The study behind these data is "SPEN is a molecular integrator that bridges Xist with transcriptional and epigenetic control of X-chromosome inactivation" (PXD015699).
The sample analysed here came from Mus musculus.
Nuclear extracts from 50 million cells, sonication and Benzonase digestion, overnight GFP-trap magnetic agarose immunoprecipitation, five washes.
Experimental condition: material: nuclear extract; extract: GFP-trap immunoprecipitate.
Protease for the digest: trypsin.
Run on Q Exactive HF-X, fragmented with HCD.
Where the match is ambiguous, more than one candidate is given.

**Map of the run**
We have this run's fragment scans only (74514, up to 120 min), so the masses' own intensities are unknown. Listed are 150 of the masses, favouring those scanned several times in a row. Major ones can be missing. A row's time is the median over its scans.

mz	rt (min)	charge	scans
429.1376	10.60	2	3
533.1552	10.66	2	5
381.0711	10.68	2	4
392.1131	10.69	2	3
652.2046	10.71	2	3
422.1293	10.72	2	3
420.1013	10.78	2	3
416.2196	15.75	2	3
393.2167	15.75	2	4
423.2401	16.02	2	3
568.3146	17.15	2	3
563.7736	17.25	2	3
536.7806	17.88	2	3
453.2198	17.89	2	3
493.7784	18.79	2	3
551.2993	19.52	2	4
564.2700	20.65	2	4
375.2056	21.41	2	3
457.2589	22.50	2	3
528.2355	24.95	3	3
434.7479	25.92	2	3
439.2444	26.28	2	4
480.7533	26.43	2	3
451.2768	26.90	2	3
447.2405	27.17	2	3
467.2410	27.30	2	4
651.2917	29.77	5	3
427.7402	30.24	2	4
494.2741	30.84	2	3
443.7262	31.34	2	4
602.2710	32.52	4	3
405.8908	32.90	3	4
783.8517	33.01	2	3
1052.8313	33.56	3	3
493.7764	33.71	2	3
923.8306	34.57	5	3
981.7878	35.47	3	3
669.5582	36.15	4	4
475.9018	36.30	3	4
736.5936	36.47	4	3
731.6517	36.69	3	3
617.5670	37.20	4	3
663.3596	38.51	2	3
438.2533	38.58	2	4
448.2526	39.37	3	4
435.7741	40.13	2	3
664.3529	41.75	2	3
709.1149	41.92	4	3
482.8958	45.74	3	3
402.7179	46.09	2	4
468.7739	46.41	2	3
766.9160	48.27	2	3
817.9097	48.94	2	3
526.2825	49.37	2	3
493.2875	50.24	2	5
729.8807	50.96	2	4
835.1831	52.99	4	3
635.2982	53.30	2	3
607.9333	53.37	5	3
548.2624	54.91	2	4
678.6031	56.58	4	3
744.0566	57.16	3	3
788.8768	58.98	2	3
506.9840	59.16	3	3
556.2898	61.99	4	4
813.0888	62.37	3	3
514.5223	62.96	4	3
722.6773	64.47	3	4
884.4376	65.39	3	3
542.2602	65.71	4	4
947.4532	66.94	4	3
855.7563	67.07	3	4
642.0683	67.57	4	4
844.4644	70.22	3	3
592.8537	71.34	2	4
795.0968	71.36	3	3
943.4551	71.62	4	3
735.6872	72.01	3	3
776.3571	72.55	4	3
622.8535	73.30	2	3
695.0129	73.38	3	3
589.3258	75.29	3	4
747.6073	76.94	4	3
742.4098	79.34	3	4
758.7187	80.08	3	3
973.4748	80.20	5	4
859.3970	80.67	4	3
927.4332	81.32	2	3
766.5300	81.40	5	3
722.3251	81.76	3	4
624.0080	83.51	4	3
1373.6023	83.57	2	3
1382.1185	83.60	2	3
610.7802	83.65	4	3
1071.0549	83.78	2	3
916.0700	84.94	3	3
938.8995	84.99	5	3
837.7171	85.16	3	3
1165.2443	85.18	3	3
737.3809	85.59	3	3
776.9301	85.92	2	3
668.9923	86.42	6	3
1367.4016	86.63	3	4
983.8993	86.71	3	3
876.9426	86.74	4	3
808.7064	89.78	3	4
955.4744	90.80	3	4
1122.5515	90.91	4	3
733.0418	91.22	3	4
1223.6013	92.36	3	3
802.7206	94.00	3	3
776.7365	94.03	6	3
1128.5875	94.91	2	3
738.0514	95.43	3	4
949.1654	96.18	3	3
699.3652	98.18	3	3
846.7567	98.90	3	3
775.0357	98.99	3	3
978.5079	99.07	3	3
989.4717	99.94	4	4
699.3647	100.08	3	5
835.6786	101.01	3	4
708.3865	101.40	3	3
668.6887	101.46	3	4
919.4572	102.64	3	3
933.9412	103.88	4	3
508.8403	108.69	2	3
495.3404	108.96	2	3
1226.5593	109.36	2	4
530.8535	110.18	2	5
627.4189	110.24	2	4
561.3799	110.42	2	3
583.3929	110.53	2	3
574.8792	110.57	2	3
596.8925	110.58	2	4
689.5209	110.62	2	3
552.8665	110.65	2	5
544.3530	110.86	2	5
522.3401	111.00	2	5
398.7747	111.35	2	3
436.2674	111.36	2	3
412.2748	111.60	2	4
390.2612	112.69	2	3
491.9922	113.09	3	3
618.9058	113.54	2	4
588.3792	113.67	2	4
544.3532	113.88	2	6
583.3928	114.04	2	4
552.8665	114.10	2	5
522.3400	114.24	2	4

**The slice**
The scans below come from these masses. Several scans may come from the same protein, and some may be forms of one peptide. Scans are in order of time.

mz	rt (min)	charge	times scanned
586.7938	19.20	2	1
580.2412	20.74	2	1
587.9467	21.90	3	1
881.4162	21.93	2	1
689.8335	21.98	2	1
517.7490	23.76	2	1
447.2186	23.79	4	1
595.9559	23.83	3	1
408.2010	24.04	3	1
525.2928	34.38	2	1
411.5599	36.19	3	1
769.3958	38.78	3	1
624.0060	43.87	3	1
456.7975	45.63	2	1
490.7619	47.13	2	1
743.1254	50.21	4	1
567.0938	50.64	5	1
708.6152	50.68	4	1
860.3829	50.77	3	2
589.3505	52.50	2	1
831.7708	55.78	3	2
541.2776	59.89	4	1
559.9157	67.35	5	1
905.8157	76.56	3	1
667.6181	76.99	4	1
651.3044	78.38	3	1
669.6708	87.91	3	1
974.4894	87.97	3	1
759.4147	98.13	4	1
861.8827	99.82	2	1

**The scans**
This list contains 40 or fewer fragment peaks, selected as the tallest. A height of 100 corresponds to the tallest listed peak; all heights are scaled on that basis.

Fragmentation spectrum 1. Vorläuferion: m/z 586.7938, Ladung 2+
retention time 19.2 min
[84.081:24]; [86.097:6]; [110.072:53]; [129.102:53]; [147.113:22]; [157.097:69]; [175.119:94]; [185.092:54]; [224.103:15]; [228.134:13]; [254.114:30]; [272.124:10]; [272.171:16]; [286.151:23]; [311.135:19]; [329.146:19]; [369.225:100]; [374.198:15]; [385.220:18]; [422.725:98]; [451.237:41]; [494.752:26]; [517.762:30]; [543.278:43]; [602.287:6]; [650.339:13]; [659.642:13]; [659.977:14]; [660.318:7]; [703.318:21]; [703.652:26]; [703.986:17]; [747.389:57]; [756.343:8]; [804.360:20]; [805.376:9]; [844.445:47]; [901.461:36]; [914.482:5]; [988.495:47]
Proposed sequence: SPSGPPGSHPPR - 0.99
Marked peaks:
[84.081:24] unknown; [86.097:6] unknown; [110.072:53] H immonium; [129.102:53] unknown; [147.113:22] unknown; [157.097:69] a2; [175.119:94] y1; [185.092:54] b2; [224.103:15] unknown; [228.134:13] unknown; [254.114:30] b3-H2O; [272.124:10] b3; [272.171:16] y2; [286.151:23] unknown; [311.135:19] b4-H2O; [329.146:19] b4; [369.225:100] y3; [374.198:15] y7++; [385.220:18] unknown; [422.725:98] y8++; [451.237:41] y9++; [494.752:26] y10++; [517.762:30] unknown; [543.278:43] y11++; [602.287:6] unknown; [650.339:13] y6; [659.642:13] unknown; [659.977:14] unknown; [660.318:7] unknown; [703.318:21] unknown; [703.652:26] unknown; [703.986:17] unknown; [747.389:57] y7; [756.343:8] unknown; [804.360:20] b9; [805.376:9] unknown; [844.445:47] y8; [901.461:36] y9; [914.482:5] unknown; [988.495:47] y10

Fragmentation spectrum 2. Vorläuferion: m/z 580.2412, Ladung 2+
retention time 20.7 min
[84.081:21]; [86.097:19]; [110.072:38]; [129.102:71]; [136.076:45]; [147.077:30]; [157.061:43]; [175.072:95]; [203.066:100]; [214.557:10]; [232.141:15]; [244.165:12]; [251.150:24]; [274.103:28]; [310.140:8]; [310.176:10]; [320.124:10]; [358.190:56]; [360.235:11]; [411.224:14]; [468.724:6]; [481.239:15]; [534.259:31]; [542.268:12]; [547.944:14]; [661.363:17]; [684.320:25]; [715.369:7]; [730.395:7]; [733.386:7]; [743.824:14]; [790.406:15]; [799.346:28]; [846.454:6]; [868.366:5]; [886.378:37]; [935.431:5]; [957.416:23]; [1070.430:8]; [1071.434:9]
Proposed sequence: SDASDSADTYK - 0.99
Marked peaks:
[84.081:21] K-NH3 immonium; [86.097:19] unknown; [110.072:38] unknown; [129.102:71] y1-H2O; [136.076:45] Y immonium; [147.077:30] unknown; [157.061:43] unknown; [175.072:95] a2; [203.066:100] b2; [214.557:10] unknown; [232.141:15] unknown; [244.165:12] unknown; [251.150:24] unknown; [274.103:28] b3; [310.140:8] unknown; [310.176:10] y2; [320.124:10] unknown; [358.190:56] unknown; [360.235:11] unknown; [411.224:14] y3; [468.724:6] unknown; [481.239:15] unknown; [534.259:31] unknown; [542.268:12] unknown; [547.944:14] unknown; [661.363:17] unknown; [684.320:25] y6; [715.369:7] unknown; [730.395:7] unknown; [733.386:7] unknown; [743.824:14] unknown; [790.406:15] unknown; [799.346:28] y7; [846.454:6] unknown; [868.366:5] y8-H2O; [886.378:37] y8; [935.431:5] unknown; [957.416:23] y9; [1070.430:8] unknown; [1071.434:9] unknown

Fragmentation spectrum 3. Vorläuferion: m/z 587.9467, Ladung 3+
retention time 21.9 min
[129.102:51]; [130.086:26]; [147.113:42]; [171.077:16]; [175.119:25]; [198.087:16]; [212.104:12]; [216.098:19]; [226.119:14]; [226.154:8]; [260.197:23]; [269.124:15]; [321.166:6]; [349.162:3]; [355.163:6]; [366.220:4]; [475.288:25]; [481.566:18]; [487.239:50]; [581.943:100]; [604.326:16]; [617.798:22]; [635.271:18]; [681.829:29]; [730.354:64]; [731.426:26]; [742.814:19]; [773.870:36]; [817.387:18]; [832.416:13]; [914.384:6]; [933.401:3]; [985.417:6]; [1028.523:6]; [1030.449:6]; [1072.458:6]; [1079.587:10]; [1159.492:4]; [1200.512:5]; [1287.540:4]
Proposed sequence: QSSPQERETEDSQLK - 0.99
Marked peaks:
[129.102:51] y1-H2O; [130.086:26] y1-NH3; [147.113:42] y1; [171.077:16] unknown; [175.119:25] unknown; [198.087:16] b2-H2O; [212.104:12] unknown; [216.098:19] b2; [226.119:14] int(PQ); [226.154:8] unknown; [260.197:23] y2; [269.124:15] unknown; [321.166:6] unknown; [349.162:3] unknown; [355.163:6] int(PQE); [366.220:4] unknown; [475.288:25] y4; [481.566:18] unknown; [487.239:50] y12+++; [581.943:100] precursor-H2O+++; [604.326:16] unknown; [617.798:22] y10++; [635.271:18] b11-H2O++; [681.829:29] y11++; [730.354:64] y12++; [731.426:26] unknown; [742.814:19] b13-H2O++; [773.870:36] y13++; [817.387:18] y14++; [832.416:13] unknown; [914.384:6] unknown; [933.401:3] unknown; [985.417:6] unknown; [1028.523:6] unknown; [1030.449:6] unknown; [1072.458:6] unknown; [1079.587:10] unknown; [1159.492:4] unknown; [1200.512:5] unknown; [1287.540:4] b11

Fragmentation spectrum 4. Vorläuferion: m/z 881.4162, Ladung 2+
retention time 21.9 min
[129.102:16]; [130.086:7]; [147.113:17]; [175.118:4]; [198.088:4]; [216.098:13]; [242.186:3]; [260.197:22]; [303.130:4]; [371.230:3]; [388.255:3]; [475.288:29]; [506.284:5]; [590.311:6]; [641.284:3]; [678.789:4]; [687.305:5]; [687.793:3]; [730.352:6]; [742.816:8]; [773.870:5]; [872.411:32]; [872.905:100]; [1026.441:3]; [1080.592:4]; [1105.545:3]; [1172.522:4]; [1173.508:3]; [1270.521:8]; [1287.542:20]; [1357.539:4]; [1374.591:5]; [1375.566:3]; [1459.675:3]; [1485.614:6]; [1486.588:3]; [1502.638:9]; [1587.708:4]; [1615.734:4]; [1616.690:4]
Same neutral mass as scan 3, at another charge and at about the same time. Recurring here: scan 3's b2, b11, y1, y2, y4, y12++ and y13++.
Proposed sequence: QSSPQERETEDSQLK - 0.99
Marked peaks:
[129.102:16] y1-H2O; [130.086:7] y1-NH3; [147.113:17] y1; [175.118:4] unknown; [198.088:4] b2-H2O; [216.098:13] b2; [242.186:3] y2-H2O; [260.197:22] y2; [303.130:4] b3; [371.230:3] y3-NH3; [388.255:3] y3; [475.288:29] y4; [506.284:5] unknown; [590.311:6] y5; [641.284:3] unknown; [678.789:4] b12-H2O++; [687.305:5] unknown; [687.793:3] b12++; [730.352:6] y12++; [742.816:8] b13-H2O++; [773.870:5] y13++; [872.411:32] precursor-H2O++; [872.905:100] precursor-NH3++; [1026.441:3] b9-NH3; [1080.592:4] unknown; [1105.545:3] y9; [1172.522:4] b10; [1173.508:3] unknown; [1270.521:8] b11-NH3; [1287.542:20] b11; [1357.539:4] b12-NH3; [1374.591:5] b12; [1375.566:3] unknown; [1459.675:3] unknown; [1485.614:6] b13-NH3; [1486.588:3] unknown; [1502.638:9] b13; [1587.708:4] unknown; [1615.734:4] b14; [1616.690:4] unknown

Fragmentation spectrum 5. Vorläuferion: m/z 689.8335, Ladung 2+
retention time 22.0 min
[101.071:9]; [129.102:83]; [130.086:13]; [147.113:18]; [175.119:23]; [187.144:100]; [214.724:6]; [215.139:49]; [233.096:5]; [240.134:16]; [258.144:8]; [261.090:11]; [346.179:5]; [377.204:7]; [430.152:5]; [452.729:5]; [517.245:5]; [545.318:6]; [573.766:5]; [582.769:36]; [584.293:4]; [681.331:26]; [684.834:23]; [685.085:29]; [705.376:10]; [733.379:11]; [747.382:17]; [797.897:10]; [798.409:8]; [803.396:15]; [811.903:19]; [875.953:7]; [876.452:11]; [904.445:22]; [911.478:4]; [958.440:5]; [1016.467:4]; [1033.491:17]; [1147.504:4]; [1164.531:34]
Proposed sequence: TIMETEENRQK - 0.99
Marked peaks:
[101.071:9] Q immonium; [129.102:83] y1-H2O; [130.086:13] y1-NH3; [147.113:18] y1; [175.119:23] unknown; [187.144:100] a2; [214.724:6] unknown; [215.139:49] b2; [233.096:5] int(ME-CO); [240.134:16] unknown; [258.144:8] y2-NH3; [261.090:11] int(ME); [346.179:5] b3; [377.204:7] unknown; [430.152:5] unknown; [452.729:5] y7++; [517.245:5] y8++; [545.318:6] y4; [573.766:5] y9-H2O++; [582.769:36] y9++; [584.293:4] unknown; [681.331:26] unknown; [684.834:23] unknown; [685.085:29] unknown; [705.376:10] unknown; [733.379:11] unknown; [747.382:17] unknown; [797.897:10] unknown; [798.409:8] unknown; [803.396:15] y6; [811.903:19] unknown; [875.953:7] unknown; [876.452:11] unknown; [904.445:22] y7; [911.478:4] unknown; [958.440:5] unknown; [1016.467:4] y8-NH3; [1033.491:17] y8; [1147.504:4] y9-NH3; [1164.531:34] y9

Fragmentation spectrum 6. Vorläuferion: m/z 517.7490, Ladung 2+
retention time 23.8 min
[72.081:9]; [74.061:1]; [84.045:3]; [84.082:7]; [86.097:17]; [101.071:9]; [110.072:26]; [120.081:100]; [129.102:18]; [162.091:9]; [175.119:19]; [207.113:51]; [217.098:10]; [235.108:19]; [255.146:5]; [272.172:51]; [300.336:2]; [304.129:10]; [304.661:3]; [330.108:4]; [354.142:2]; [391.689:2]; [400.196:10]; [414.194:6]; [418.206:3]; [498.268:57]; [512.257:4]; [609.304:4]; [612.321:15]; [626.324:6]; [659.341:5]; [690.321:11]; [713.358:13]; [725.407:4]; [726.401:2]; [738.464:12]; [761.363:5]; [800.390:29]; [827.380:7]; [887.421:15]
Proposed sequence: FSSSQPEPR - 0.99
Marked peaks:
[72.081:9] unknown; [74.061:1] unknown; [84.045:3] E-H2O immonium; [84.082:7] unknown; [86.097:17] unknown; [101.071:9] Q immonium; [110.072:26] unknown; [120.081:100] F immonium; [129.102:18] unknown; [162.091:9] unknown; [175.119:19] y1; [207.113:51] a2; [217.098:10] b2-H2O; [235.108:19] b2; [255.146:5] y2-NH3; [272.172:51] y2; [300.336:2] unknown; [304.129:10] b3-H2O; [304.661:3] y5-H2O++; [330.108:4] unknown; [354.142:2] unknown; [391.689:2] y7-H2O++; [400.196:10] unknown; [414.194:6] unknown; [418.206:3] unknown; [498.268:57] y4; [512.257:4] unknown; [609.304:4] y5-NH3; [612.321:15] unknown; [626.324:6] y5; [659.341:5] unknown; [690.321:11] unknown; [713.358:13] y6; [725.407:4] unknown; [726.401:2] unknown; [738.464:12] unknown; [761.363:5] unknown; [800.390:29] y7; [827.380:7] unknown; [887.421:15] y8
Probable co-eluting peptide: SFSRPDHLNSHVR [z=3] - 612.321 y5, 690.321 b6, 725.407 y6, 827.380 b7

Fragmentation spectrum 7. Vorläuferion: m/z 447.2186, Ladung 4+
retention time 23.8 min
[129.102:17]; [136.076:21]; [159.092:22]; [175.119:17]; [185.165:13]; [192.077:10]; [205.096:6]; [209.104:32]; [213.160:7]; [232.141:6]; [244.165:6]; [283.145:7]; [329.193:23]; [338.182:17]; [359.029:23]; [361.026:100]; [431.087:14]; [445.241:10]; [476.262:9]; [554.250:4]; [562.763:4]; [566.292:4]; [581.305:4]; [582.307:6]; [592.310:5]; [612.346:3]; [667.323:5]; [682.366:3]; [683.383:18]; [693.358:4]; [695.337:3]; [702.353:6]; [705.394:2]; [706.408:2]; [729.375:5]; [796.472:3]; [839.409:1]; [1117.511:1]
Proposed sequence: AHPAVWNGNHGTTNPGR - 0.99
Marked peaks:
[129.102:17] unknown; [136.076:21] unknown; [159.092:22] W immonium; [175.119:17] y1; [185.165:13] unknown; [192.077:10] unknown; [205.096:6] unknown; [209.104:32] b2; [213.160:7] unknown; [232.141:6] y2; [244.165:6] unknown; [283.145:7] unknown; [329.193:23] y3; [338.182:17] unknown; [359.029:23] unknown; [361.026:100] unknown; [431.087:14] unknown; [445.241:10] unknown; [476.262:9] b5; [554.250:4] y11-NH3++; [562.763:4] y11++; [566.292:4] unknown; [581.305:4] unknown; [582.307:6] unknown; [592.310:5] unknown; [612.346:3] unknown; [667.323:5] unknown; [682.366:3] unknown; [683.383:18] unknown; [693.358:4] unknown; [695.337:3] unknown; [702.353:6] y7; [705.394:2] unknown; [706.408:2] unknown; [729.375:5] unknown; [796.472:3] unknown; [839.409:1] y8; [1117.511:1] unknown

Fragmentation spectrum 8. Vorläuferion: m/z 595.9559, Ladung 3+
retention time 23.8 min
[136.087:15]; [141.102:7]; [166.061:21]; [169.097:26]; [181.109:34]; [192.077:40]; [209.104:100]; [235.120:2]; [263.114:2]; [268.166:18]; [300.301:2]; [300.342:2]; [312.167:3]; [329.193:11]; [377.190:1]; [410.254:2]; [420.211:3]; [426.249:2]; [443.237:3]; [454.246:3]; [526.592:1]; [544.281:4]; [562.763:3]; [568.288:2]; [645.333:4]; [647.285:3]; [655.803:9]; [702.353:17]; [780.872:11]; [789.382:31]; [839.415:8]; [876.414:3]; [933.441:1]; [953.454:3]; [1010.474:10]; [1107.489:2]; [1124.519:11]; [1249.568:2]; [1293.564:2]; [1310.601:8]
Same neutral mass as scan 7, at another charge and at about the same time. Recurring here: that scan's b2, y3, y7, y8 and y11++.
Proposed sequence: AHPAVWNGNHGTTNPGR - 0.99
Marked peaks:
[136.087:15] unknown; [141.102:7] int(PA-CO); [166.061:21] unknown; [169.097:26] int(PA); [181.109:34] a2; [192.077:40] unknown; [209.104:100] b2; [235.120:2] int(HP); [263.114:2] unknown; [268.166:18] int(PAV); [300.301:2] unknown; [300.342:2] unknown; [312.167:3] y3-NH3; [329.193:11] y3; [377.190:1] b4; [410.254:2] unknown; [420.211:3] y8++; [426.249:2] unknown; [443.237:3] y4; [454.246:3] int(PAVW); [526.592:1] y15+++; [544.281:4] y5; [562.763:3] y11++; [568.288:2] int(PAVWN); [645.333:4] y6; [647.285:3] y12-NH3++; [655.803:9] y12++; [702.353:17] y7; [780.872:11] y15-NH3++; [789.382:31] y15++; [839.415:8] y8; [876.414:3] unknown; [933.441:1] unknown; [953.454:3] y9; [1010.474:10] y10; [1107.489:2] y11-NH3; [1124.519:11] y11; [1249.568:2] unknown; [1293.564:2] y12-NH3; [1310.601:8] y12

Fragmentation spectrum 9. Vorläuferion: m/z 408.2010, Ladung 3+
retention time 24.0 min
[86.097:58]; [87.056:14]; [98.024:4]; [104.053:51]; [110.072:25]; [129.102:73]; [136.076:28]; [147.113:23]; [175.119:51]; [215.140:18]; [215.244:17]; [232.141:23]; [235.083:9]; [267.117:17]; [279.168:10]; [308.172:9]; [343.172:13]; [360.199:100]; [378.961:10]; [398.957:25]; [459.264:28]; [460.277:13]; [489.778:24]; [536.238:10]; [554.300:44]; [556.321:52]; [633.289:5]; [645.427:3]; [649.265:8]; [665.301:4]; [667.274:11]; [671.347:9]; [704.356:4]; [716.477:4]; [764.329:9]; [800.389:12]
Proposed sequence: MYKEDPVQGR - 0.99
Marked peaks:
[86.097:58] unknown; [87.056:14] unknown; [98.024:4] unknown; [104.053:51] M immonium; [110.072:25] unknown; [129.102:73] unknown; [136.076:28] Y immonium; [147.113:23] unknown; [175.119:51] y1; [215.140:18] unknown; [215.244:17] unknown; [232.141:23] y2; [235.083:9] unknown; [267.117:17] a2; [279.168:10] unknown; [308.172:9] unknown; [343.172:13] y3-NH3; [360.199:100] y3; [378.961:10] unknown; [398.957:25] unknown; [459.264:28] y4; [460.277:13] unknown; [489.778:24] unknown; [536.238:10] int(YKED); [554.300:44] unknown; [556.321:52] y5; [633.289:5] unknown; [645.427:3] unknown; [649.265:8] b5-H2O; [665.301:4] unknown; [667.274:11] b5; [671.347:9] y6; [704.356:4] unknown; [716.477:4] unknown; [764.329:9] b6; [800.389:12] y7

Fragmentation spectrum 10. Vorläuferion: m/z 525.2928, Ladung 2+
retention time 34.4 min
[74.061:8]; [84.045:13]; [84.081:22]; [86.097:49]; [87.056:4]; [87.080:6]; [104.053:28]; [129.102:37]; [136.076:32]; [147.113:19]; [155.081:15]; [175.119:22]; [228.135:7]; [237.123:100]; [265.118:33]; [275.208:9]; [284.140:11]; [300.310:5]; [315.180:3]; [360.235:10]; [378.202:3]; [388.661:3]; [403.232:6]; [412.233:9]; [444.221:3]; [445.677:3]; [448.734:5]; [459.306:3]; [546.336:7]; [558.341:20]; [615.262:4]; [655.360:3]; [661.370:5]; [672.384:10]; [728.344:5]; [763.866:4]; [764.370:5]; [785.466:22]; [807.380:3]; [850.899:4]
Proposed sequence: TYLNPWKK - 0.99
Marked peaks:
[74.061:8] a1; [84.045:13] unknown; [84.081:22] K-NH3 immonium; [86.097:49] L/I immonium; [87.056:4] N immonium; [87.080:6] unknown; [104.053:28] unknown; [129.102:37] y1-H2O; [136.076:32] Y immonium; [147.113:19] y1; [155.081:15] unknown; [175.119:22] unknown; [228.135:7] int(LN); [237.123:100] a2; [265.118:33] b2; [275.208:9] y2; [284.140:11] int(PW); [300.310:5] unknown; [315.180:3] int(WK); [360.235:10] unknown; [378.202:3] b3; [388.661:3] unknown; [403.232:6] unknown; [412.233:9] int(PWK); [444.221:3] unknown; [445.677:3] unknown; [448.734:5] unknown; [459.306:3] unknown; [546.336:7] unknown; [558.341:20] y4; [615.262:4] unknown; [655.360:3] y5-NH3; [661.370:5] unknown; [672.384:10] y5; [728.344:5] unknown; [763.866:4] unknown; [764.370:5] unknown; [785.466:22] y6; [807.380:3] unknown; [850.899:4] unknown

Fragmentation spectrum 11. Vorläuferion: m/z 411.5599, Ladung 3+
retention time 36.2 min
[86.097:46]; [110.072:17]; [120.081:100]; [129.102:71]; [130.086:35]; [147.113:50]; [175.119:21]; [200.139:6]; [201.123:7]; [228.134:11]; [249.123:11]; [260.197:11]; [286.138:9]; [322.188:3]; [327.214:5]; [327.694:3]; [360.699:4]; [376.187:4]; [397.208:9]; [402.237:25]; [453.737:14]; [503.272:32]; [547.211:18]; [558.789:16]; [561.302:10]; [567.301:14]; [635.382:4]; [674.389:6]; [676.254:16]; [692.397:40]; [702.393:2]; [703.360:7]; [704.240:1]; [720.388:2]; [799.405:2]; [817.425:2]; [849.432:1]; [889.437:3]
Proposed sequence: VQVWFQNRR - 0.99
Marked peaks:
[86.097:46] unknown; [110.072:17] unknown; [120.081:100] F immonium; [129.102:71] unknown; [130.086:35] unknown; [147.113:50] unknown; [175.119:21] y1; [200.139:6] a2; [201.123:7] unknown; [228.134:11] b2; [249.123:11] unknown; [260.197:11] unknown; [286.138:9] unknown; [322.188:3] unknown; [327.214:5] unknown; [327.694:3] unknown; [360.699:4] y5++; [376.187:4] unknown; [397.208:9] unknown; [402.237:25] unknown; [453.737:14] y6++; [503.272:32] y7++; [547.211:18] unknown; [558.789:16] y8-NH3++; [561.302:10] unknown; [567.301:14] y8++; [635.382:4] unknown; [674.389:6] unknown; [676.254:16] unknown; [692.397:40] unknown; [702.393:2] unknown; [703.360:7] y5-NH3; [704.240:1] unknown; [720.388:2] y5; [799.405:2] unknown; [817.425:2] unknown; [849.432:1] unknown; [889.437:3] y6-NH3

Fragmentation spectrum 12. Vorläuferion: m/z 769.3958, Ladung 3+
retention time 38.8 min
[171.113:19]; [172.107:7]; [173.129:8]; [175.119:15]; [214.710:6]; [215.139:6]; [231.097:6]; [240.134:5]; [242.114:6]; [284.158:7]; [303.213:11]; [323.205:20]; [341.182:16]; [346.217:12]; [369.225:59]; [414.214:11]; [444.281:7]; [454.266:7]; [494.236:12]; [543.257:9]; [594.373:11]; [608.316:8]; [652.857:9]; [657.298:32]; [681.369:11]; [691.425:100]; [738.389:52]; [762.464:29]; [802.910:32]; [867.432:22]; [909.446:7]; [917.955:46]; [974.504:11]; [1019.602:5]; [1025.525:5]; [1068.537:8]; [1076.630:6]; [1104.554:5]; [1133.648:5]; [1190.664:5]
Proposed sequence: VASTLTEEGGGGGGGGGTVAPPKPPR - 0.99
Marked peaks:
[171.113:19] b2; [172.107:7] unknown; [173.129:8] unknown; [175.119:15] y1; [214.710:6] unknown; [215.139:6] int(TL); [231.097:6] int(TE); [240.134:5] b3-H2O; [242.114:6] unknown; [284.158:7] unknown; [303.213:11] unknown; [323.205:20] int(PPK); [341.182:16] b4-H2O; [346.217:12] y6++; [369.225:59] y3; [414.214:11] unknown; [444.281:7] unknown; [454.266:7] b5-H2O; [494.236:12] unknown; [543.257:9] unknown; [594.373:11] y5; [608.316:8] unknown; [652.857:9] y15++; [657.298:32] unknown; [681.369:11] y16++; [691.425:100] y6; [738.389:52] y18++; [762.464:29] y7; [802.910:32] y19++; [867.432:22] y20++; [909.446:7] y21-NH3++; [917.955:46] y21++; [974.504:11] y22++; [1019.602:5] y10; [1025.525:5] unknown; [1068.537:8] y24++; [1076.630:6] y11; [1104.554:5] unknown; [1133.648:5] y12; [1190.664:5] y13

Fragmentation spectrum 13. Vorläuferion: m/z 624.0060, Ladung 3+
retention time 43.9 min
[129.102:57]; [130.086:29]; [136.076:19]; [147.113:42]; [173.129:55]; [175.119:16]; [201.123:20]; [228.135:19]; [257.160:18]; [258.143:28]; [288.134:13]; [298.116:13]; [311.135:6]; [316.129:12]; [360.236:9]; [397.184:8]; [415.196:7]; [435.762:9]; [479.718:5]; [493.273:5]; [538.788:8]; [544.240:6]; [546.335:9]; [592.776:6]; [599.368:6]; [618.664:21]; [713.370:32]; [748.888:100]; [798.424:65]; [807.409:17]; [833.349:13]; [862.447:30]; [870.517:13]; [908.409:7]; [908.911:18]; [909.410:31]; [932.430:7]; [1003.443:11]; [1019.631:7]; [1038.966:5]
Proposed sequence: REEEEERQLLLAVQK - 0.99
Marked peaks:
[129.102:57] y1-H2O; [130.086:29] y1-NH3; [136.076:19] unknown; [147.113:42] y1; [173.129:55] unknown; [175.119:16] unknown; [201.123:20] unknown; [228.135:19] int(VQ); [257.160:18] y2-H2O; [258.143:28] y2-NH3; [288.134:13] unknown; [298.116:13] unknown; [311.135:6] unknown; [316.129:12] unknown; [360.236:9] unknown; [397.184:8] b3-H2O; [415.196:7] b3; [435.762:9] unknown; [479.718:5] b7++; [493.273:5] unknown; [538.788:8] unknown; [544.240:6] b4; [546.335:9] unknown; [592.776:6] unknown; [599.368:6] y10++; [618.664:21] unknown; [713.370:32] b11++; [748.888:100] b12++; [798.424:65] b13++; [807.409:17] unknown; [833.349:13] unknown; [862.447:30] b14++; [870.517:13] unknown; [908.409:7] unknown; [908.911:18] unknown; [909.410:31] unknown; [932.430:7] unknown; [1003.443:11] unknown; [1019.631:7] unknown; [1038.966:5] unknown

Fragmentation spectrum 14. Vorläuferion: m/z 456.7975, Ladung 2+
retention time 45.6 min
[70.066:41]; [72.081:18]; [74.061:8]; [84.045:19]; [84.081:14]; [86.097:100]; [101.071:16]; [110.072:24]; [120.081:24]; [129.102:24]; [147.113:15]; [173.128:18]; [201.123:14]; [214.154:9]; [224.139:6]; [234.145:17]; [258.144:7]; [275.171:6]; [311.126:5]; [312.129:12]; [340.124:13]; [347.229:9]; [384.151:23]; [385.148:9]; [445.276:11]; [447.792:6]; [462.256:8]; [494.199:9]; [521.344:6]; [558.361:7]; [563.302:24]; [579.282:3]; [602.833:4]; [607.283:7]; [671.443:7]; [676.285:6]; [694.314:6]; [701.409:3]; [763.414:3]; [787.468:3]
Proposed sequence: QLLLAVQK - 0.99
Marked peaks:
[70.066:41] unknown; [72.081:18] V immonium; [74.061:8] unknown; [84.045:19] Q-NH3 immonium; [84.081:14] K-NH3 immonium; [86.097:100] L/I immonium; [101.071:16] a1; [110.072:24] unknown; [120.081:24] unknown; [129.102:24] y1-H2O; [147.113:15] y1; [173.128:18] unknown; [201.123:14] unknown; [214.154:9] a2; [224.139:6] b2-H2O; [234.145:17] unknown; [258.144:7] y2-NH3; [275.171:6] y2; [311.126:5] unknown; [312.129:12] unknown; [340.124:13] unknown; [347.229:9] unknown; [384.151:23] unknown; [385.148:9] unknown; [445.276:11] y4; [447.792:6] precursor-H2O++; [462.256:8] unknown; [494.199:9] unknown; [521.344:6] b5-H2O; [558.361:7] y5; [563.302:24] unknown; [579.282:3] unknown; [602.833:4] unknown; [607.283:7] unknown; [671.443:7] y6; [676.285:6] unknown; [694.314:6] unknown; [701.409:3] unknown; [763.414:3] unknown; [787.468:3] unknown
Probable co-eluting peptide: SDHPGISITDLSK [z=3] - 234.145 y2, 340.124 b3, 347.229 y3, 462.256 y4, 494.199 b5, 563.302 y5, 607.283 b6, 694.314 b7, 763.414 y7

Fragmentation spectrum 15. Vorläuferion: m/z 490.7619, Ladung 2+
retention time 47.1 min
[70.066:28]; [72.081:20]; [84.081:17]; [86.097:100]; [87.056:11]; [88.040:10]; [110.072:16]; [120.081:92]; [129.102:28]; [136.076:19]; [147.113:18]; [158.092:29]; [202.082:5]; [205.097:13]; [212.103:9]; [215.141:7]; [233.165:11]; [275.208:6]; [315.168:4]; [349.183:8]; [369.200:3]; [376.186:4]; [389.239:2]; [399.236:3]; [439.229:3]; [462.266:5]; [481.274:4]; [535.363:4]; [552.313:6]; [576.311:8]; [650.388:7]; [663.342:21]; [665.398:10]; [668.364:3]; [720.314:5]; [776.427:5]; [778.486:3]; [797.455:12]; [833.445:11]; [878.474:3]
Proposed sequence: FGLSNLSSR - 0.99
Marked peaks:
[70.066:28] unknown; [72.081:20] unknown; [84.081:17] unknown; [86.097:100] L/I immonium; [87.056:11] N immonium; [88.040:10] unknown; [110.072:16] unknown; [120.081:92] F immonium; [129.102:28] unknown; [136.076:19] unknown; [147.113:18] unknown; [158.092:29] y1-NH3; [202.082:5] unknown; [205.097:13] b2; [212.103:9] unknown; [215.141:7] unknown; [233.165:11] unknown; [275.208:6] unknown; [315.168:4] unknown; [349.183:8] y3; [369.200:3] unknown; [376.186:4] unknown; [389.239:2] unknown; [399.236:3] unknown; [439.229:3] unknown; [462.266:5] y4; [481.274:4] unknown; [535.363:4] unknown; [552.313:6] unknown; [576.311:8] y5; [650.388:7] unknown; [663.342:21] y6; [665.398:10] unknown; [668.364:3] unknown; [720.314:5] unknown; [776.427:5] y7; [778.486:3] unknown; [797.455:12] unknown; [833.445:11] y8; [878.474:3] unknown
Probable co-eluting peptide: NSIILTYR [z=2] - 202.082 b2, 315.168 b3, 439.229 y3, 552.313 y4, 665.398 y5, 778.486 y6

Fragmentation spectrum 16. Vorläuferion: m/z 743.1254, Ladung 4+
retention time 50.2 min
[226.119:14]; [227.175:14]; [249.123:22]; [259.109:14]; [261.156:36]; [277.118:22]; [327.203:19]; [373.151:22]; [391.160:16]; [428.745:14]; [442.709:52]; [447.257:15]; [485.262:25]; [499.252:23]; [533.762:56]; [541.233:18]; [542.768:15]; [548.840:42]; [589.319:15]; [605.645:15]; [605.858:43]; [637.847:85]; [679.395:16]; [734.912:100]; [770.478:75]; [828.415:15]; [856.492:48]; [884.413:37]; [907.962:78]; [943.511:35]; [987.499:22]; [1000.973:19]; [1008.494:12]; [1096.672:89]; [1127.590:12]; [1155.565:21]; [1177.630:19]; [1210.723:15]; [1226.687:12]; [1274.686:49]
Proposed sequence: VHGHGGAGGPGLSAPEGWAPPHSPPSVLSTR - 0.90
Marked peaks:
[226.119:14] unknown; [227.175:14] unknown; [249.123:22] unknown; [259.109:14] unknown; [261.156:36] unknown; [277.118:22] unknown; [327.203:19] unknown; [373.151:22] int(EGW); [391.160:16] unknown; [428.745:14] y8++; [442.709:52] b11++; [447.257:15] unknown; [485.262:25] unknown; [499.252:23] b12++; [533.762:56] b13-H2O++; [541.233:18] unknown; [542.768:15] b13++; [548.840:42] unknown; [589.319:15] y11++; [605.645:15] y17+++; [605.858:43] unknown; [637.847:85] y12++; [679.395:16] unknown; [734.912:100] unknown; [770.478:75] unknown; [828.415:15] unknown; [856.492:48] y8; [884.413:37] b11; [907.962:78] y17++; [943.511:35] unknown; [987.499:22] unknown; [1000.973:19] unknown; [1008.494:12] unknown; [1096.672:89] unknown; [1127.590:12] unknown; [1155.565:21] b14; [1177.630:19] y11; [1210.723:15] unknown; [1226.687:12] unknown; [1274.686:49] y12
Probable co-eluting peptide: EFNPTKPLLSVNK [z=2] - 261.156 y2, 277.118 b2, 391.160 b3, 447.257 y4, 770.478 y7, 1096.672 y10, 1210.723 y11

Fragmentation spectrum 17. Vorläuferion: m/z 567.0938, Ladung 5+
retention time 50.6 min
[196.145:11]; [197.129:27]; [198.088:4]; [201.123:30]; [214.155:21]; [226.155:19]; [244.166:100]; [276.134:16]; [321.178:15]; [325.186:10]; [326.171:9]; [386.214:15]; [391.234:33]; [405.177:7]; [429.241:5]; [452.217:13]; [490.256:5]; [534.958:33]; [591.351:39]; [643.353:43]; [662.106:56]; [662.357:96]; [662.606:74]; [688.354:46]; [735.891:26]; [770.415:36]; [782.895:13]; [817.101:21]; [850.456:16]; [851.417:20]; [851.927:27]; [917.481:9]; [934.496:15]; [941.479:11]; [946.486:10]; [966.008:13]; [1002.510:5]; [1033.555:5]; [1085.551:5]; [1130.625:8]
Proposed sequence: GSFQEVHRPPGLQMHPVQSQSLFPK - 0.90
Marked peaks:
[196.145:11] unknown; [197.129:27] unknown; [198.088:4] unknown; [201.123:30] unknown; [214.155:21] unknown; [226.155:19] y2-H2O; [244.166:100] y2; [276.134:16] unknown; [321.178:15] unknown; [325.186:10] int(PVQ); [326.171:9] unknown; [386.214:15] unknown; [391.234:33] y3; [405.177:7] int(FQE); [429.241:5] unknown; [452.217:13] unknown; [490.256:5] unknown; [534.958:33] unknown; [591.351:39] y5; [643.353:43] unknown; [662.106:56] unknown; [662.357:96] unknown; [662.606:74] unknown; [688.354:46] unknown; [735.891:26] unknown; [770.415:36] unknown; [782.895:13] b14++; [817.101:21] unknown; [850.456:16] unknown; [851.417:20] b15++; [851.927:27] b15++ isotope; [917.481:9] y8-NH3; [934.496:15] y8; [941.479:11] unknown; [946.486:10] unknown; [966.008:13] unknown; [1002.510:5] unknown; [1033.555:5] y9; [1085.551:5] unknown; [1130.625:8] y10

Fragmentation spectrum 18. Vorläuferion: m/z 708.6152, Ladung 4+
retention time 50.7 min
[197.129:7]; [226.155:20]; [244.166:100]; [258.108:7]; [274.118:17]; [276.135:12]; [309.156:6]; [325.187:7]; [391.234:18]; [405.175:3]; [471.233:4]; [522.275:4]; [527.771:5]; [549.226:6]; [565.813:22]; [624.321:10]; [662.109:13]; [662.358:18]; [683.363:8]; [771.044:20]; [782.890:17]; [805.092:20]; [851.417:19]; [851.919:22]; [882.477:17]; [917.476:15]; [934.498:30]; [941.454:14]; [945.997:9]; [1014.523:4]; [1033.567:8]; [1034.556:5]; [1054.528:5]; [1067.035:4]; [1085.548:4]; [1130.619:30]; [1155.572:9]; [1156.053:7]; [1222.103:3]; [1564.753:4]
Same neutral mass as scan 17, in a different charge state and at about the same time. The peaks in common include that scan's b14++, b15++, y2, y3, y8, y9 and y10.
Proposed sequence: GSFQEVHRPPGLQMHPVQSQSLFPK - 0.90
Marked peaks:
[197.129:7] int(PV); [226.155:20] y2-H2O; [244.166:100] y2; [258.108:7] int(QE); [274.118:17] b3-H2O; [276.135:12] int(FQ); [309.156:6] unknown; [325.187:7] int(PVQ); [391.234:18] y3; [405.175:3] int(FQE); [471.233:4] b8++; [522.275:4] int(EVHR); [527.771:5] unknown; [549.226:6] b5; [565.813:22] y10++; [624.321:10] int(PPGLQM); [662.109:13] unknown; [662.358:18] unknown; [683.363:8] unknown; [771.044:20] unknown; [782.890:17] b14++; [805.092:20] unknown; [851.417:19] b15++; [851.919:22] b15++ isotope; [882.477:17] unknown; [917.476:15] y8-NH3; [934.498:30] y8; [941.454:14] b8; [945.997:9] y17++; [1014.523:4] unknown; [1033.567:8] y9; [1034.556:5] unknown; [1054.528:5] unknown; [1067.035:4] unknown; [1085.548:4] unknown; [1130.619:30] y10; [1155.572:9] b21-H2O++; [1156.053:7] b21-NH3++; [1222.103:3] unknown; [1564.753:4] unknown

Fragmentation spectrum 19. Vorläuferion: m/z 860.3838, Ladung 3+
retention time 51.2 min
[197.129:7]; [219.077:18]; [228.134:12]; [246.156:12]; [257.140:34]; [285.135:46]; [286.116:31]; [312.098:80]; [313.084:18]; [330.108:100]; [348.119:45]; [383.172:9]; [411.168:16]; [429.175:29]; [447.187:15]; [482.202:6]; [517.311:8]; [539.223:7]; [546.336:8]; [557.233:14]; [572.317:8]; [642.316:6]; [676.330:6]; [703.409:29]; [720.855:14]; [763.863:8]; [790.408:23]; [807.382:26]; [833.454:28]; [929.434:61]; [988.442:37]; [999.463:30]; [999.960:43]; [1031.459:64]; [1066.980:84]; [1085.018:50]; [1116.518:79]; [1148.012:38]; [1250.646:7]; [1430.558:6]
Proposed sequence: HFPGEDGDTDEEFWIKEDEKR - 0.60; or other - 0.40
Marked peaks:
[197.129:7] unknown; [219.077:18] unknown; [228.134:12] unknown; [246.156:12] unknown; [257.140:34] a2; [285.135:46] b2; [286.116:31] unknown; [312.098:80] unknown; [313.084:18] unknown; [330.108:100] unknown; [348.119:45] unknown; [383.172:9] unknown; [411.168:16] unknown; [429.175:29] unknown; [447.187:15] unknown; [482.202:6] unknown; [517.311:8] unknown; [539.223:7] unknown; [546.336:8] unknown; [557.233:14] unknown; [572.317:8] unknown; [642.316:6] unknown; [676.330:6] y5; [703.409:29] unknown; [720.855:14] unknown; [763.863:8] unknown; [790.408:23] unknown; [807.382:26] unknown; [833.454:28] unknown; [929.434:61] unknown; [988.442:37] unknown; [999.463:30] unknown; [999.960:43] unknown; [1031.459:64] unknown; [1066.980:84] unknown; [1085.018:50] unknown; [1116.518:79] unknown; [1148.012:38] y19++; [1250.646:7] y9; [1430.558:6] unknown

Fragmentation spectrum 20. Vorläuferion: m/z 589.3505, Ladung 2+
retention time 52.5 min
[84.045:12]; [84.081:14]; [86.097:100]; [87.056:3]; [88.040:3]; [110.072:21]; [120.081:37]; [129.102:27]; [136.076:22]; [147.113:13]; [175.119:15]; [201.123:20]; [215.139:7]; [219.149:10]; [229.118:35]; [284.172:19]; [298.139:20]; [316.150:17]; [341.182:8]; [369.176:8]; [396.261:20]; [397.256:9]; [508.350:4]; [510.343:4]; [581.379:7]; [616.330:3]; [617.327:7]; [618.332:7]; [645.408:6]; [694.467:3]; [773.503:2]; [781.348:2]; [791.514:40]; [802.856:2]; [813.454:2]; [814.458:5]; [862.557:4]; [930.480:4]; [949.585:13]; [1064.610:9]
Proposed sequence: IDSAPLALLHK - 0.99
Marked peaks:
[84.045:12] unknown; [84.081:14] K-NH3 immonium; [86.097:100] L/I immonium; [87.056:3] unknown; [88.040:3] D immonium; [110.072:21] H immonium; [120.081:37] unknown; [129.102:27] y1-H2O; [136.076:22] unknown; [147.113:13] y1; [175.119:15] unknown; [201.123:20] a2; [215.139:7] unknown; [219.149:10] unknown; [229.118:35] b2; [284.172:19] y2; [298.139:20] b3-H2O; [316.150:17] b3; [341.182:8] unknown; [369.176:8] b4-H2O; [396.261:20] y7++; [397.256:9] y3; [508.350:4] int(PLALL); [510.343:4] y4; [581.379:7] y5; [616.330:3] unknown; [617.327:7] unknown; [618.332:7] unknown; [645.408:6] int(PLALLH); [694.467:3] y6; [773.503:2] unknown; [781.348:2] unknown; [791.514:40] y7; [802.856:2] unknown; [813.454:2] unknown; [814.458:5] unknown; [862.557:4] y8; [930.480:4] unknown; [949.585:13] y9; [1064.610:9] y10

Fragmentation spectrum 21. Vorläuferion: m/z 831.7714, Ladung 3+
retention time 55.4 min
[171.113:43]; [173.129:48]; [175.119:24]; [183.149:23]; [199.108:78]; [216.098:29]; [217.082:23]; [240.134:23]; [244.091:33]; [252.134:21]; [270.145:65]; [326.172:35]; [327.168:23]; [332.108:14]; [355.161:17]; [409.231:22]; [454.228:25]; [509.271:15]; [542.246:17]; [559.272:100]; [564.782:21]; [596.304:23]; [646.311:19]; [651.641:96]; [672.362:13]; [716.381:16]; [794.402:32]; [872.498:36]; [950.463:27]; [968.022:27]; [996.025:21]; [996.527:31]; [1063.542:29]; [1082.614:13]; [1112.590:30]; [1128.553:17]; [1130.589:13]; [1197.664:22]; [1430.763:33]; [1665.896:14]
Proposed sequence: TPAPAASPEQLPPHKTPTLPLDQS - 0.90
Marked peaks:
[171.113:43] a2; [173.129:48] unknown; [175.119:24] unknown; [183.149:23] unknown; [199.108:78] b2; [216.098:29] y2-H2O; [217.082:23] y2-NH3; [240.134:23] int(APA); [244.091:33] int(DQ); [252.134:21] b3-H2O; [270.145:65] b3; [326.172:35] int(PLD); [327.168:23] int(PAAS); [332.108:14] y3-NH3; [355.161:17] int(PEQ); [409.231:22] unknown; [454.228:25] int(PLDQ); [509.271:15] b6; [542.246:17] y5-NH3; [559.272:100] y5; [564.782:21] unknown; [596.304:23] b7; [646.311:19] unknown; [651.641:96] unknown; [672.362:13] y6; [716.381:16] unknown; [794.402:32] unknown; [872.498:36] unknown; [950.463:27] b10; [968.022:27] b19++; [996.025:21] unknown; [996.527:31] unknown; [1063.542:29] b11; [1082.614:13] unknown; [1112.590:30] y21++; [1128.553:17] unknown; [1130.589:13] unknown; [1197.664:22] unknown; [1430.763:33] y13; [1665.896:14] unknown

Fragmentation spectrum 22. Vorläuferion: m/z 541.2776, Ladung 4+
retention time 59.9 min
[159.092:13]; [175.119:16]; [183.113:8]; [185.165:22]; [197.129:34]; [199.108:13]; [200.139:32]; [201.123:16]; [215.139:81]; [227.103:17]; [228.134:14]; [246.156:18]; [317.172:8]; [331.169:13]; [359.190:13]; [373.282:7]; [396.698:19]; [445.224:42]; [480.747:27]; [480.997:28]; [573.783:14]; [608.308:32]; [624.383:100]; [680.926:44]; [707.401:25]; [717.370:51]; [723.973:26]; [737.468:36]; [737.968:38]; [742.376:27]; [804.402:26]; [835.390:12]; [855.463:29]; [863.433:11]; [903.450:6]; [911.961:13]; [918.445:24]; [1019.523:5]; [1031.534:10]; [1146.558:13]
Proposed sequence: ELPPELSHLDLNSPMREGK - 0.99
Marked peaks:
[159.092:13] unknown; [175.119:16] unknown; [183.113:8] unknown; [185.165:22] unknown; [197.129:34] unknown; [199.108:13] unknown; [200.139:32] unknown; [201.123:16] unknown; [215.139:81] a2; [227.103:17] unknown; [228.134:14] unknown; [246.156:18] unknown; [317.172:8] unknown; [331.169:13] unknown; [359.190:13] y6++; [373.282:7] unknown; [396.698:19] unknown; [445.224:42] unknown; [480.747:27] y17++++; [480.997:28] y17++++ isotope; [573.783:14] y10++; [608.308:32] y16+++; [624.383:100] unknown; [680.926:44] unknown; [707.401:25] unknown; [717.370:51] y6; [723.973:26] unknown; [737.468:36] unknown; [737.968:38] unknown; [742.376:27] y13++; [804.402:26] y7; [835.390:12] unknown; [855.463:29] unknown; [863.433:11] y15++; [903.450:6] b8; [911.961:13] y16++; [918.445:24] y8; [1019.523:5] unknown; [1031.534:10] y9; [1146.558:13] y10

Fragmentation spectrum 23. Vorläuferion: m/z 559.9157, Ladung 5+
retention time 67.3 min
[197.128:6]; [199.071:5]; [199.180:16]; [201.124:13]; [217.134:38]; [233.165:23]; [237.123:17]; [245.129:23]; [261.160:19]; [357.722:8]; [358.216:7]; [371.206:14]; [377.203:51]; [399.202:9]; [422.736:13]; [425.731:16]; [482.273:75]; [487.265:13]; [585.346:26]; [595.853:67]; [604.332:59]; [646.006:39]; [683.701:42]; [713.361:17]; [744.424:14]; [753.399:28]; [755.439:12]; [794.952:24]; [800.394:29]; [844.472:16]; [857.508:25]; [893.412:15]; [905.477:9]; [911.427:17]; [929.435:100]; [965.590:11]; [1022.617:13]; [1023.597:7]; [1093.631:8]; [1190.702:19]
Proposed sequence: RRPEVDPLPFPGPFPAGPLAVAGGPRK - 0.90
Marked peaks:
[197.128:6] unknown; [199.071:5] unknown; [199.180:16] unknown; [201.124:13] unknown; [217.134:38] int(PF-CO); [233.165:23] unknown; [237.123:17] unknown; [245.129:23] int(PF); [261.160:19] unknown; [357.722:8] unknown; [358.216:7] unknown; [371.206:14] unknown; [377.203:51] b6++; [399.202:9] int(PFPG); [422.736:13] unknown; [425.731:16] b7++; [482.273:75] b8++; [487.265:13] unknown; [585.346:26] y6; [595.853:67] y13++; [604.332:59] b10++; [646.006:39] unknown; [683.701:42] unknown; [713.361:17] unknown; [744.424:14] unknown; [753.399:28] b6; [755.439:12] unknown; [794.952:24] y17++; [800.394:29] unknown; [844.472:16] unknown; [857.508:25] unknown; [893.412:15] unknown; [905.477:9] unknown; [911.427:17] unknown; [929.435:100] unknown; [965.590:11] y10; [1022.617:13] y11; [1023.597:7] unknown; [1093.631:8] unknown; [1190.702:19] y13

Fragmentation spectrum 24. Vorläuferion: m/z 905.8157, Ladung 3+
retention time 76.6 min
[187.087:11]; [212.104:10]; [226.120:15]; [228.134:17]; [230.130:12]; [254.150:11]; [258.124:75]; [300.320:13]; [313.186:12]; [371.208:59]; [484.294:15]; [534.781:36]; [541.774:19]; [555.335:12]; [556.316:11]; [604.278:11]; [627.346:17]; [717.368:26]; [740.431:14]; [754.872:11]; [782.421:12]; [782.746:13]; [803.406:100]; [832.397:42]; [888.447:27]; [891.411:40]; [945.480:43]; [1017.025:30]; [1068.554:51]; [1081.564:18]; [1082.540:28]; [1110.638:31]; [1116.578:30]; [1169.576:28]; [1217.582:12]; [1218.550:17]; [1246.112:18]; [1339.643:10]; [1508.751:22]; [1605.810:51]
Proposed sequence: AWLLAQGKELPPELSHLDLNSPMR - 0.99
Marked peaks:
[187.087:11] unknown; [212.104:10] unknown; [226.120:15] unknown; [228.134:17] int(LN); [230.130:12] a2; [254.150:11] unknown; [258.124:75] b2; [300.320:13] unknown; [313.186:12] int(LAQ); [371.208:59] b3; [484.294:15] b4; [534.781:36] unknown; [541.774:19] y9++; [555.335:12] b5; [556.316:11] unknown; [604.278:11] y5; [627.346:17] unknown; [717.368:26] y6; [740.431:14] unknown; [754.872:11] y13++; [782.421:12] unknown; [782.746:13] unknown; [803.406:100] y14++; [832.397:42] y7; [888.447:27] unknown; [891.411:40] unknown; [945.480:43] y8; [1017.025:30] y18++; [1068.554:51] unknown; [1081.564:18] unknown; [1082.540:28] y9; [1110.638:31] b10; [1116.578:30] y20++; [1169.576:28] y10; [1217.582:12] unknown; [1218.550:17] unknown; [1246.112:18] unknown; [1339.643:10] unknown; [1508.751:22] y13; [1605.810:51] y14

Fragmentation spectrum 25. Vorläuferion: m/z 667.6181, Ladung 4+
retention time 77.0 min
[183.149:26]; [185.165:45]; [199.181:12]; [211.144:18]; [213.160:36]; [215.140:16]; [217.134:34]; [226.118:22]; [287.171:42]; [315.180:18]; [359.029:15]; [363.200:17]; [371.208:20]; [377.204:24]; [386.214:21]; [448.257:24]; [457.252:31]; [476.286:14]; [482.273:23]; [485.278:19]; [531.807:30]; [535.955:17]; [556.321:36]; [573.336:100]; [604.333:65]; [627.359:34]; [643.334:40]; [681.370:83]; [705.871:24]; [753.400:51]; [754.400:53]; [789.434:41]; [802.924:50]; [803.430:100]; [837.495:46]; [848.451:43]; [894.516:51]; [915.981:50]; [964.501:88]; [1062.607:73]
Relative to scan 23, the neutral mass is about 128.10 Da lighter. The peaks in common include scan 23's b6, b6++, b8++ and b10++. Moved by the same mass, divided by the ion's charge: that scan's y6 to 457.252 (y5 here), y10 to 837.495 (y9 here), y11 to 894.516 (y10 here), y13 to 1062.607 (y12 here), y13++ to 531.807 (y12++ here).
Proposed sequence: RRPEVDPLPFPGPFPAGPLAVAGGPR - 0.90
Marked peaks:
[183.149:26] int(PL-CO); [185.165:45] unknown; [199.181:12] unknown; [211.144:18] int(PL); [213.160:36] unknown; [215.140:16] unknown; [217.134:34] unknown; [226.118:22] int(PAG); [287.171:42] unknown; [315.180:18] unknown; [359.029:15] unknown; [363.200:17] unknown; [371.208:20] unknown; [377.204:24] b6++; [386.214:21] y4; [448.257:24] unknown; [457.252:31] y5; [476.286:14] unknown; [482.273:23] b8++; [485.278:19] unknown; [531.807:30] y12++; [535.955:17] b14+++; [556.321:36] y6; [573.336:100] unknown; [604.333:65] b10++; [627.359:34] y7; [643.334:40] unknown; [681.370:83] b12++; [705.871:24] unknown; [753.400:51] b6; [754.400:53] unknown; [789.434:41] unknown; [802.924:50] unknown; [803.430:100] b14++; [837.495:46] y9; [848.451:43] unknown; [894.516:51] y10; [915.981:50] b17++; [964.501:88] unknown; [1062.607:73] y12

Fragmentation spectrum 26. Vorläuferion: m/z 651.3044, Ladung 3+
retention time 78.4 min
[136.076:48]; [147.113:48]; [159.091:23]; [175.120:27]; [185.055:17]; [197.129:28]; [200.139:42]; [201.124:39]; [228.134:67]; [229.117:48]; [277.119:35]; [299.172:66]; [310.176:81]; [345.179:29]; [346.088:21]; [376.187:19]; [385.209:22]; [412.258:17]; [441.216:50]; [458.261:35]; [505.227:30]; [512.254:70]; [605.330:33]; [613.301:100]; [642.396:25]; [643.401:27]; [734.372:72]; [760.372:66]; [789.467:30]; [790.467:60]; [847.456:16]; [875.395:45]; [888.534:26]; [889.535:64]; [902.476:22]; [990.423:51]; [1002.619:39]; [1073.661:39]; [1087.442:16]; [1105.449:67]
Proposed sequence: TKDLFELDDDFTAMYK - 0.99
Marked peaks:
[136.076:48] Y immonium; [147.113:48] y1; [159.091:23] unknown; [175.120:27] unknown; [185.055:17] unknown; [197.129:28] unknown; [200.139:42] unknown; [201.124:39] int(DL-CO); [228.134:67] unknown; [229.117:48] int(DL); [277.119:35] int(FE); [299.172:66] unknown; [310.176:81] y2; [345.179:29] b3; [346.088:21] int(DDD); [376.187:19] int(DLF); [385.209:22] unknown; [412.258:17] unknown; [441.216:50] y3; [458.261:35] b4; [505.227:30] int(DLFE); [512.254:70] y4; [605.330:33] b5; [613.301:100] y5; [642.396:25] unknown; [643.401:27] unknown; [734.372:72] b6; [760.372:66] y6; [789.467:30] unknown; [790.467:60] unknown; [847.456:16] b7; [875.395:45] y7; [888.534:26] unknown; [889.535:64] unknown; [902.476:22] unknown; [990.423:51] y8; [1002.619:39] unknown; [1073.661:39] unknown; [1087.442:16] y9-H2O; [1105.449:67] y9

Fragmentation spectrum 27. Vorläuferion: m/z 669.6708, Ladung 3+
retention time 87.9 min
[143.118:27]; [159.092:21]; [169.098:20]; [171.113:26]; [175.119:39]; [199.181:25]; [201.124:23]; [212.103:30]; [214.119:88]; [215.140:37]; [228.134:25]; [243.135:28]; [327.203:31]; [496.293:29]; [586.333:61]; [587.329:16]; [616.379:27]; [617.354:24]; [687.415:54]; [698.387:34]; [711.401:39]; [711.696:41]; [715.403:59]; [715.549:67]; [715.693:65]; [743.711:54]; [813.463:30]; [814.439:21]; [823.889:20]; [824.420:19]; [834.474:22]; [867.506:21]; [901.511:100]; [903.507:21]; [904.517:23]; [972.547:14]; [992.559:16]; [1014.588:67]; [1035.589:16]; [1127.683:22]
Proposed sequence: no peptide assigned

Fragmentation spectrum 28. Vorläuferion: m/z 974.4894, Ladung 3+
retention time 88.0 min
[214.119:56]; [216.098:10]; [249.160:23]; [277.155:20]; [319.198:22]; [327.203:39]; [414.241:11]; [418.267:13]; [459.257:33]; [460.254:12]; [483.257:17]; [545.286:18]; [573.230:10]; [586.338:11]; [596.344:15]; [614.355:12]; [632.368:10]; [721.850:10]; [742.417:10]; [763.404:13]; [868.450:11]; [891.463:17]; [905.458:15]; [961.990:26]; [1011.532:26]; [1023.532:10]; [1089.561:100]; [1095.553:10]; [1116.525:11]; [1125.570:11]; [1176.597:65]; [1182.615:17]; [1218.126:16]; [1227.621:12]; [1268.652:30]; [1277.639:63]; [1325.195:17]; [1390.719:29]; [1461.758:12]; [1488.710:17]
Proposed sequence: NVLSSLQGCETLNTALTSPTQMDVVTAK - 0.99
Marked peaks:
[214.119:56] b2; [216.098:10] int(NT); [249.160:23] unknown; [277.155:20] unknown; [319.198:22] y3; [327.203:39] b3; [414.241:11] b4; [418.267:13] y4; [459.257:33] unknown; [460.254:12] unknown; [483.257:17] b5-H2O; [545.286:18] y10++; [573.230:10] unknown; [586.338:11] unknown; [596.344:15] b6-H2O; [614.355:12] b6; [632.368:10] y6; [721.850:10] unknown; [742.417:10] b7; [763.404:13] y7; [868.450:11] unknown; [891.463:17] y8; [905.458:15] unknown; [961.990:26] unknown; [1011.532:26] unknown; [1023.532:10] unknown; [1089.561:100] y10; [1095.553:10] unknown; [1116.525:11] unknown; [1125.570:11] unknown; [1176.597:65] y11; [1182.615:17] unknown; [1218.126:16] unknown; [1227.621:12] b12-H2O; [1268.652:30] unknown; [1277.639:63] y12; [1325.195:17] unknown; [1390.719:29] y13; [1461.758:12] y14; [1488.710:17] unknown

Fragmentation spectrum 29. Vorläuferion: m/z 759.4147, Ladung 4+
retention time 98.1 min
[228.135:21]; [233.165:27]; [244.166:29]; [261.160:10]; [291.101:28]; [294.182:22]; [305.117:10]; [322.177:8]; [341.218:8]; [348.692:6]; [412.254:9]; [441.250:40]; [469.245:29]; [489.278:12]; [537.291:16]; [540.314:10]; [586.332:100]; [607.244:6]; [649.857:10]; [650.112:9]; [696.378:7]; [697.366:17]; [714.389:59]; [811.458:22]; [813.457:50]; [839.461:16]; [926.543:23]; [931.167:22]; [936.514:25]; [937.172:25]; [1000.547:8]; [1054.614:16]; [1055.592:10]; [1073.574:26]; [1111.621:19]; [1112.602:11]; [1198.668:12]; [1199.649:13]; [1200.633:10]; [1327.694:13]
Proposed sequence: unassigned

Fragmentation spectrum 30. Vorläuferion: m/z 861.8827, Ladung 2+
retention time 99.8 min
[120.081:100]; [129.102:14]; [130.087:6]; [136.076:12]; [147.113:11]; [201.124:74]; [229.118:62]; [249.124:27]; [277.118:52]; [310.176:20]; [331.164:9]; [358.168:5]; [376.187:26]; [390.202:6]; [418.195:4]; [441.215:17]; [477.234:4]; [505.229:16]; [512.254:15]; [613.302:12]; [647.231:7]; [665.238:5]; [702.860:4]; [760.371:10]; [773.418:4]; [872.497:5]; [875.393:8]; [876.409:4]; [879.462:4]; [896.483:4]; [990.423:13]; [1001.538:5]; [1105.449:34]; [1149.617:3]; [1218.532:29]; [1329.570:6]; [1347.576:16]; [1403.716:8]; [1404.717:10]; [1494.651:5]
Against scan 26, the neutral mass is about 229.14 Da lighter. The peaks in common include scan 26's y2, y3, y4, y5, y6, y7, y8 and y9. Moved by the same mass: scan 26's b4 to 229.118 (b2 here), b5 to 376.187 (b3 here), b6 to 505.229 (b4 here).
Proposed sequence: DLFELDDDFTAMYK - 0.99
Marked peaks:
[120.081:100] F immonium; [129.102:14] y1-H2O; [130.087:6] y1-NH3; [136.076:12] Y immonium; [147.113:11] y1; [201.124:74] a2; [229.118:62] b2; [249.124:27] int(FT); [277.118:52] int(FE); [310.176:20] y2; [331.164:9] unknown; [358.168:5] unknown; [376.187:26] b3; [390.202:6] int(LFE); [418.195:4] unknown; [441.215:17] y3; [477.234:4] a4; [505.229:16] b4; [512.254:15] y4; [613.302:12] y5; [647.231:7] unknown; [665.238:5] unknown; [702.860:4] unknown; [760.371:10] y6; [773.418:4] unknown; [872.497:5] unknown; [875.393:8] y7; [876.409:4] unknown; [879.462:4] unknown; [896.483:4] unknown; [990.423:13] y8; [1001.538:5] unknown; [1105.449:34] y9; [1149.617:3] unknown; [1218.532:29] y10; [1329.570:6] y11-H2O; [1347.576:16] y11; [1403.716:8] unknown; [1404.717:10] unknown; [1494.651:5] y12

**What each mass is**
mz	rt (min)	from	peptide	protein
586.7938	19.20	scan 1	SPSGPPGSHPPR	Cecr2
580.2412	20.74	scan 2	SDASDSADTYK	Cecr2
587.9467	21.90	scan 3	QSSPQERETEDSQLK	Cecr2
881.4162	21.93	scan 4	QSSPQERETEDSQLK	Cecr2
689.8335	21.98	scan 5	TIMETEENRQK	Ibtk
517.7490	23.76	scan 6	FSSSQPEPR	Chek1
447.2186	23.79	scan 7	AHPAVWNGNHGTTNPGR	Cecr2
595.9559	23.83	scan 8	AHPAVWNGNHGTTNPGR	Cecr2
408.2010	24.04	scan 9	MYKEDPVQGR	Cecr2
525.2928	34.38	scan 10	TYLNPWKK	Chek1
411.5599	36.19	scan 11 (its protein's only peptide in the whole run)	VQVWFQNRR	Lhx4 (or a close relative) (rests on one peptide)
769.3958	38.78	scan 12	VASTLTEEGGGGGGGGGTVAPPKPPR	Zfp384
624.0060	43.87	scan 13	REEEEERQLLLAVQK	Cecr2
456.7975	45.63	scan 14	QLLLAVQK	Cecr2
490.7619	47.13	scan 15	FGLSNLSSR	Ibtk
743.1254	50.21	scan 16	VHGHGGAGGPGLSAPEGWAPPHSPPSVLSTR	Znf513
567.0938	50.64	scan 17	GSFQEVHRPPGLQMHPVQSQSLFPK	Cecr2
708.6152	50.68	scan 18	GSFQEVHRPPGLQMHPVQSQSLFPK	Cecr2
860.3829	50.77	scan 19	HFPGEDGDTDEEFWIKEDEKR (uncertain)	Cecr2, if the peptide is right
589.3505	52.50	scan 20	IDSAPLALLHK	Chek1
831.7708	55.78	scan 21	TPAPAASPEQLPPHKTPTLPLDQS	Cecr2
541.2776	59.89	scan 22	ELPPELSHLDLNSPMREGK	Cecr2
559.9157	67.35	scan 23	RRPEVDPLPFPGPFPAGPLAVAGGPRK	Esrra
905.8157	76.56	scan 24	AWLLAQGKELPPELSHLDLNSPMR	Cecr2
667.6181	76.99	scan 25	RRPEVDPLPFPGPFPAGPLAVAGGPR	Esrra
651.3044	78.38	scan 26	TKDLFELDDDFTAMYK	Cecr2
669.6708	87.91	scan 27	unlabelled	-
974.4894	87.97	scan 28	NVLSSLQGCETLNTALTSPTQMDVVTAK	Cecr2
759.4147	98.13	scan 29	unlabelled	-
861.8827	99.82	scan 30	DLFELDDDFTAMYK	Cecr2

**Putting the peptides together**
- Scans 1, 2, 3, 4, 7, 8, 9, 13, 14, 17, 18, 21, 22, 24, 26, 28 and 30: 14 peptides of Chromatin remodeling regulator CECR2 (Cecr2, E9Q2Z1). These scans cover residues 164-173, 332-346, 382-408, 410-425, 758-774, 981-1006, 1210-1221, 1228-1255 and 1405-1453 of its 1453 residues. Scan 19 may belong here too.
- Scans 5 and 15: 2 peptides of Inhibitor of Bruton tyrosine kinase (Ibtk, Q6ZPR6). These scans cover residues 728-736 and 1124-1134 of its 1352 residues.
- Scans 6, 10 and 20: 3 peptides of Serine/threonine-protein kinase Chk1 (Chek1, O35280). These scans cover residues 226-244 and 314-322 of its 476 residues.
- Scans 23 and 25: 2 peptides of Steroid hormone receptor ERR1 (Esrra, O08580). These scans cover residues 163-189 of its 422 residues.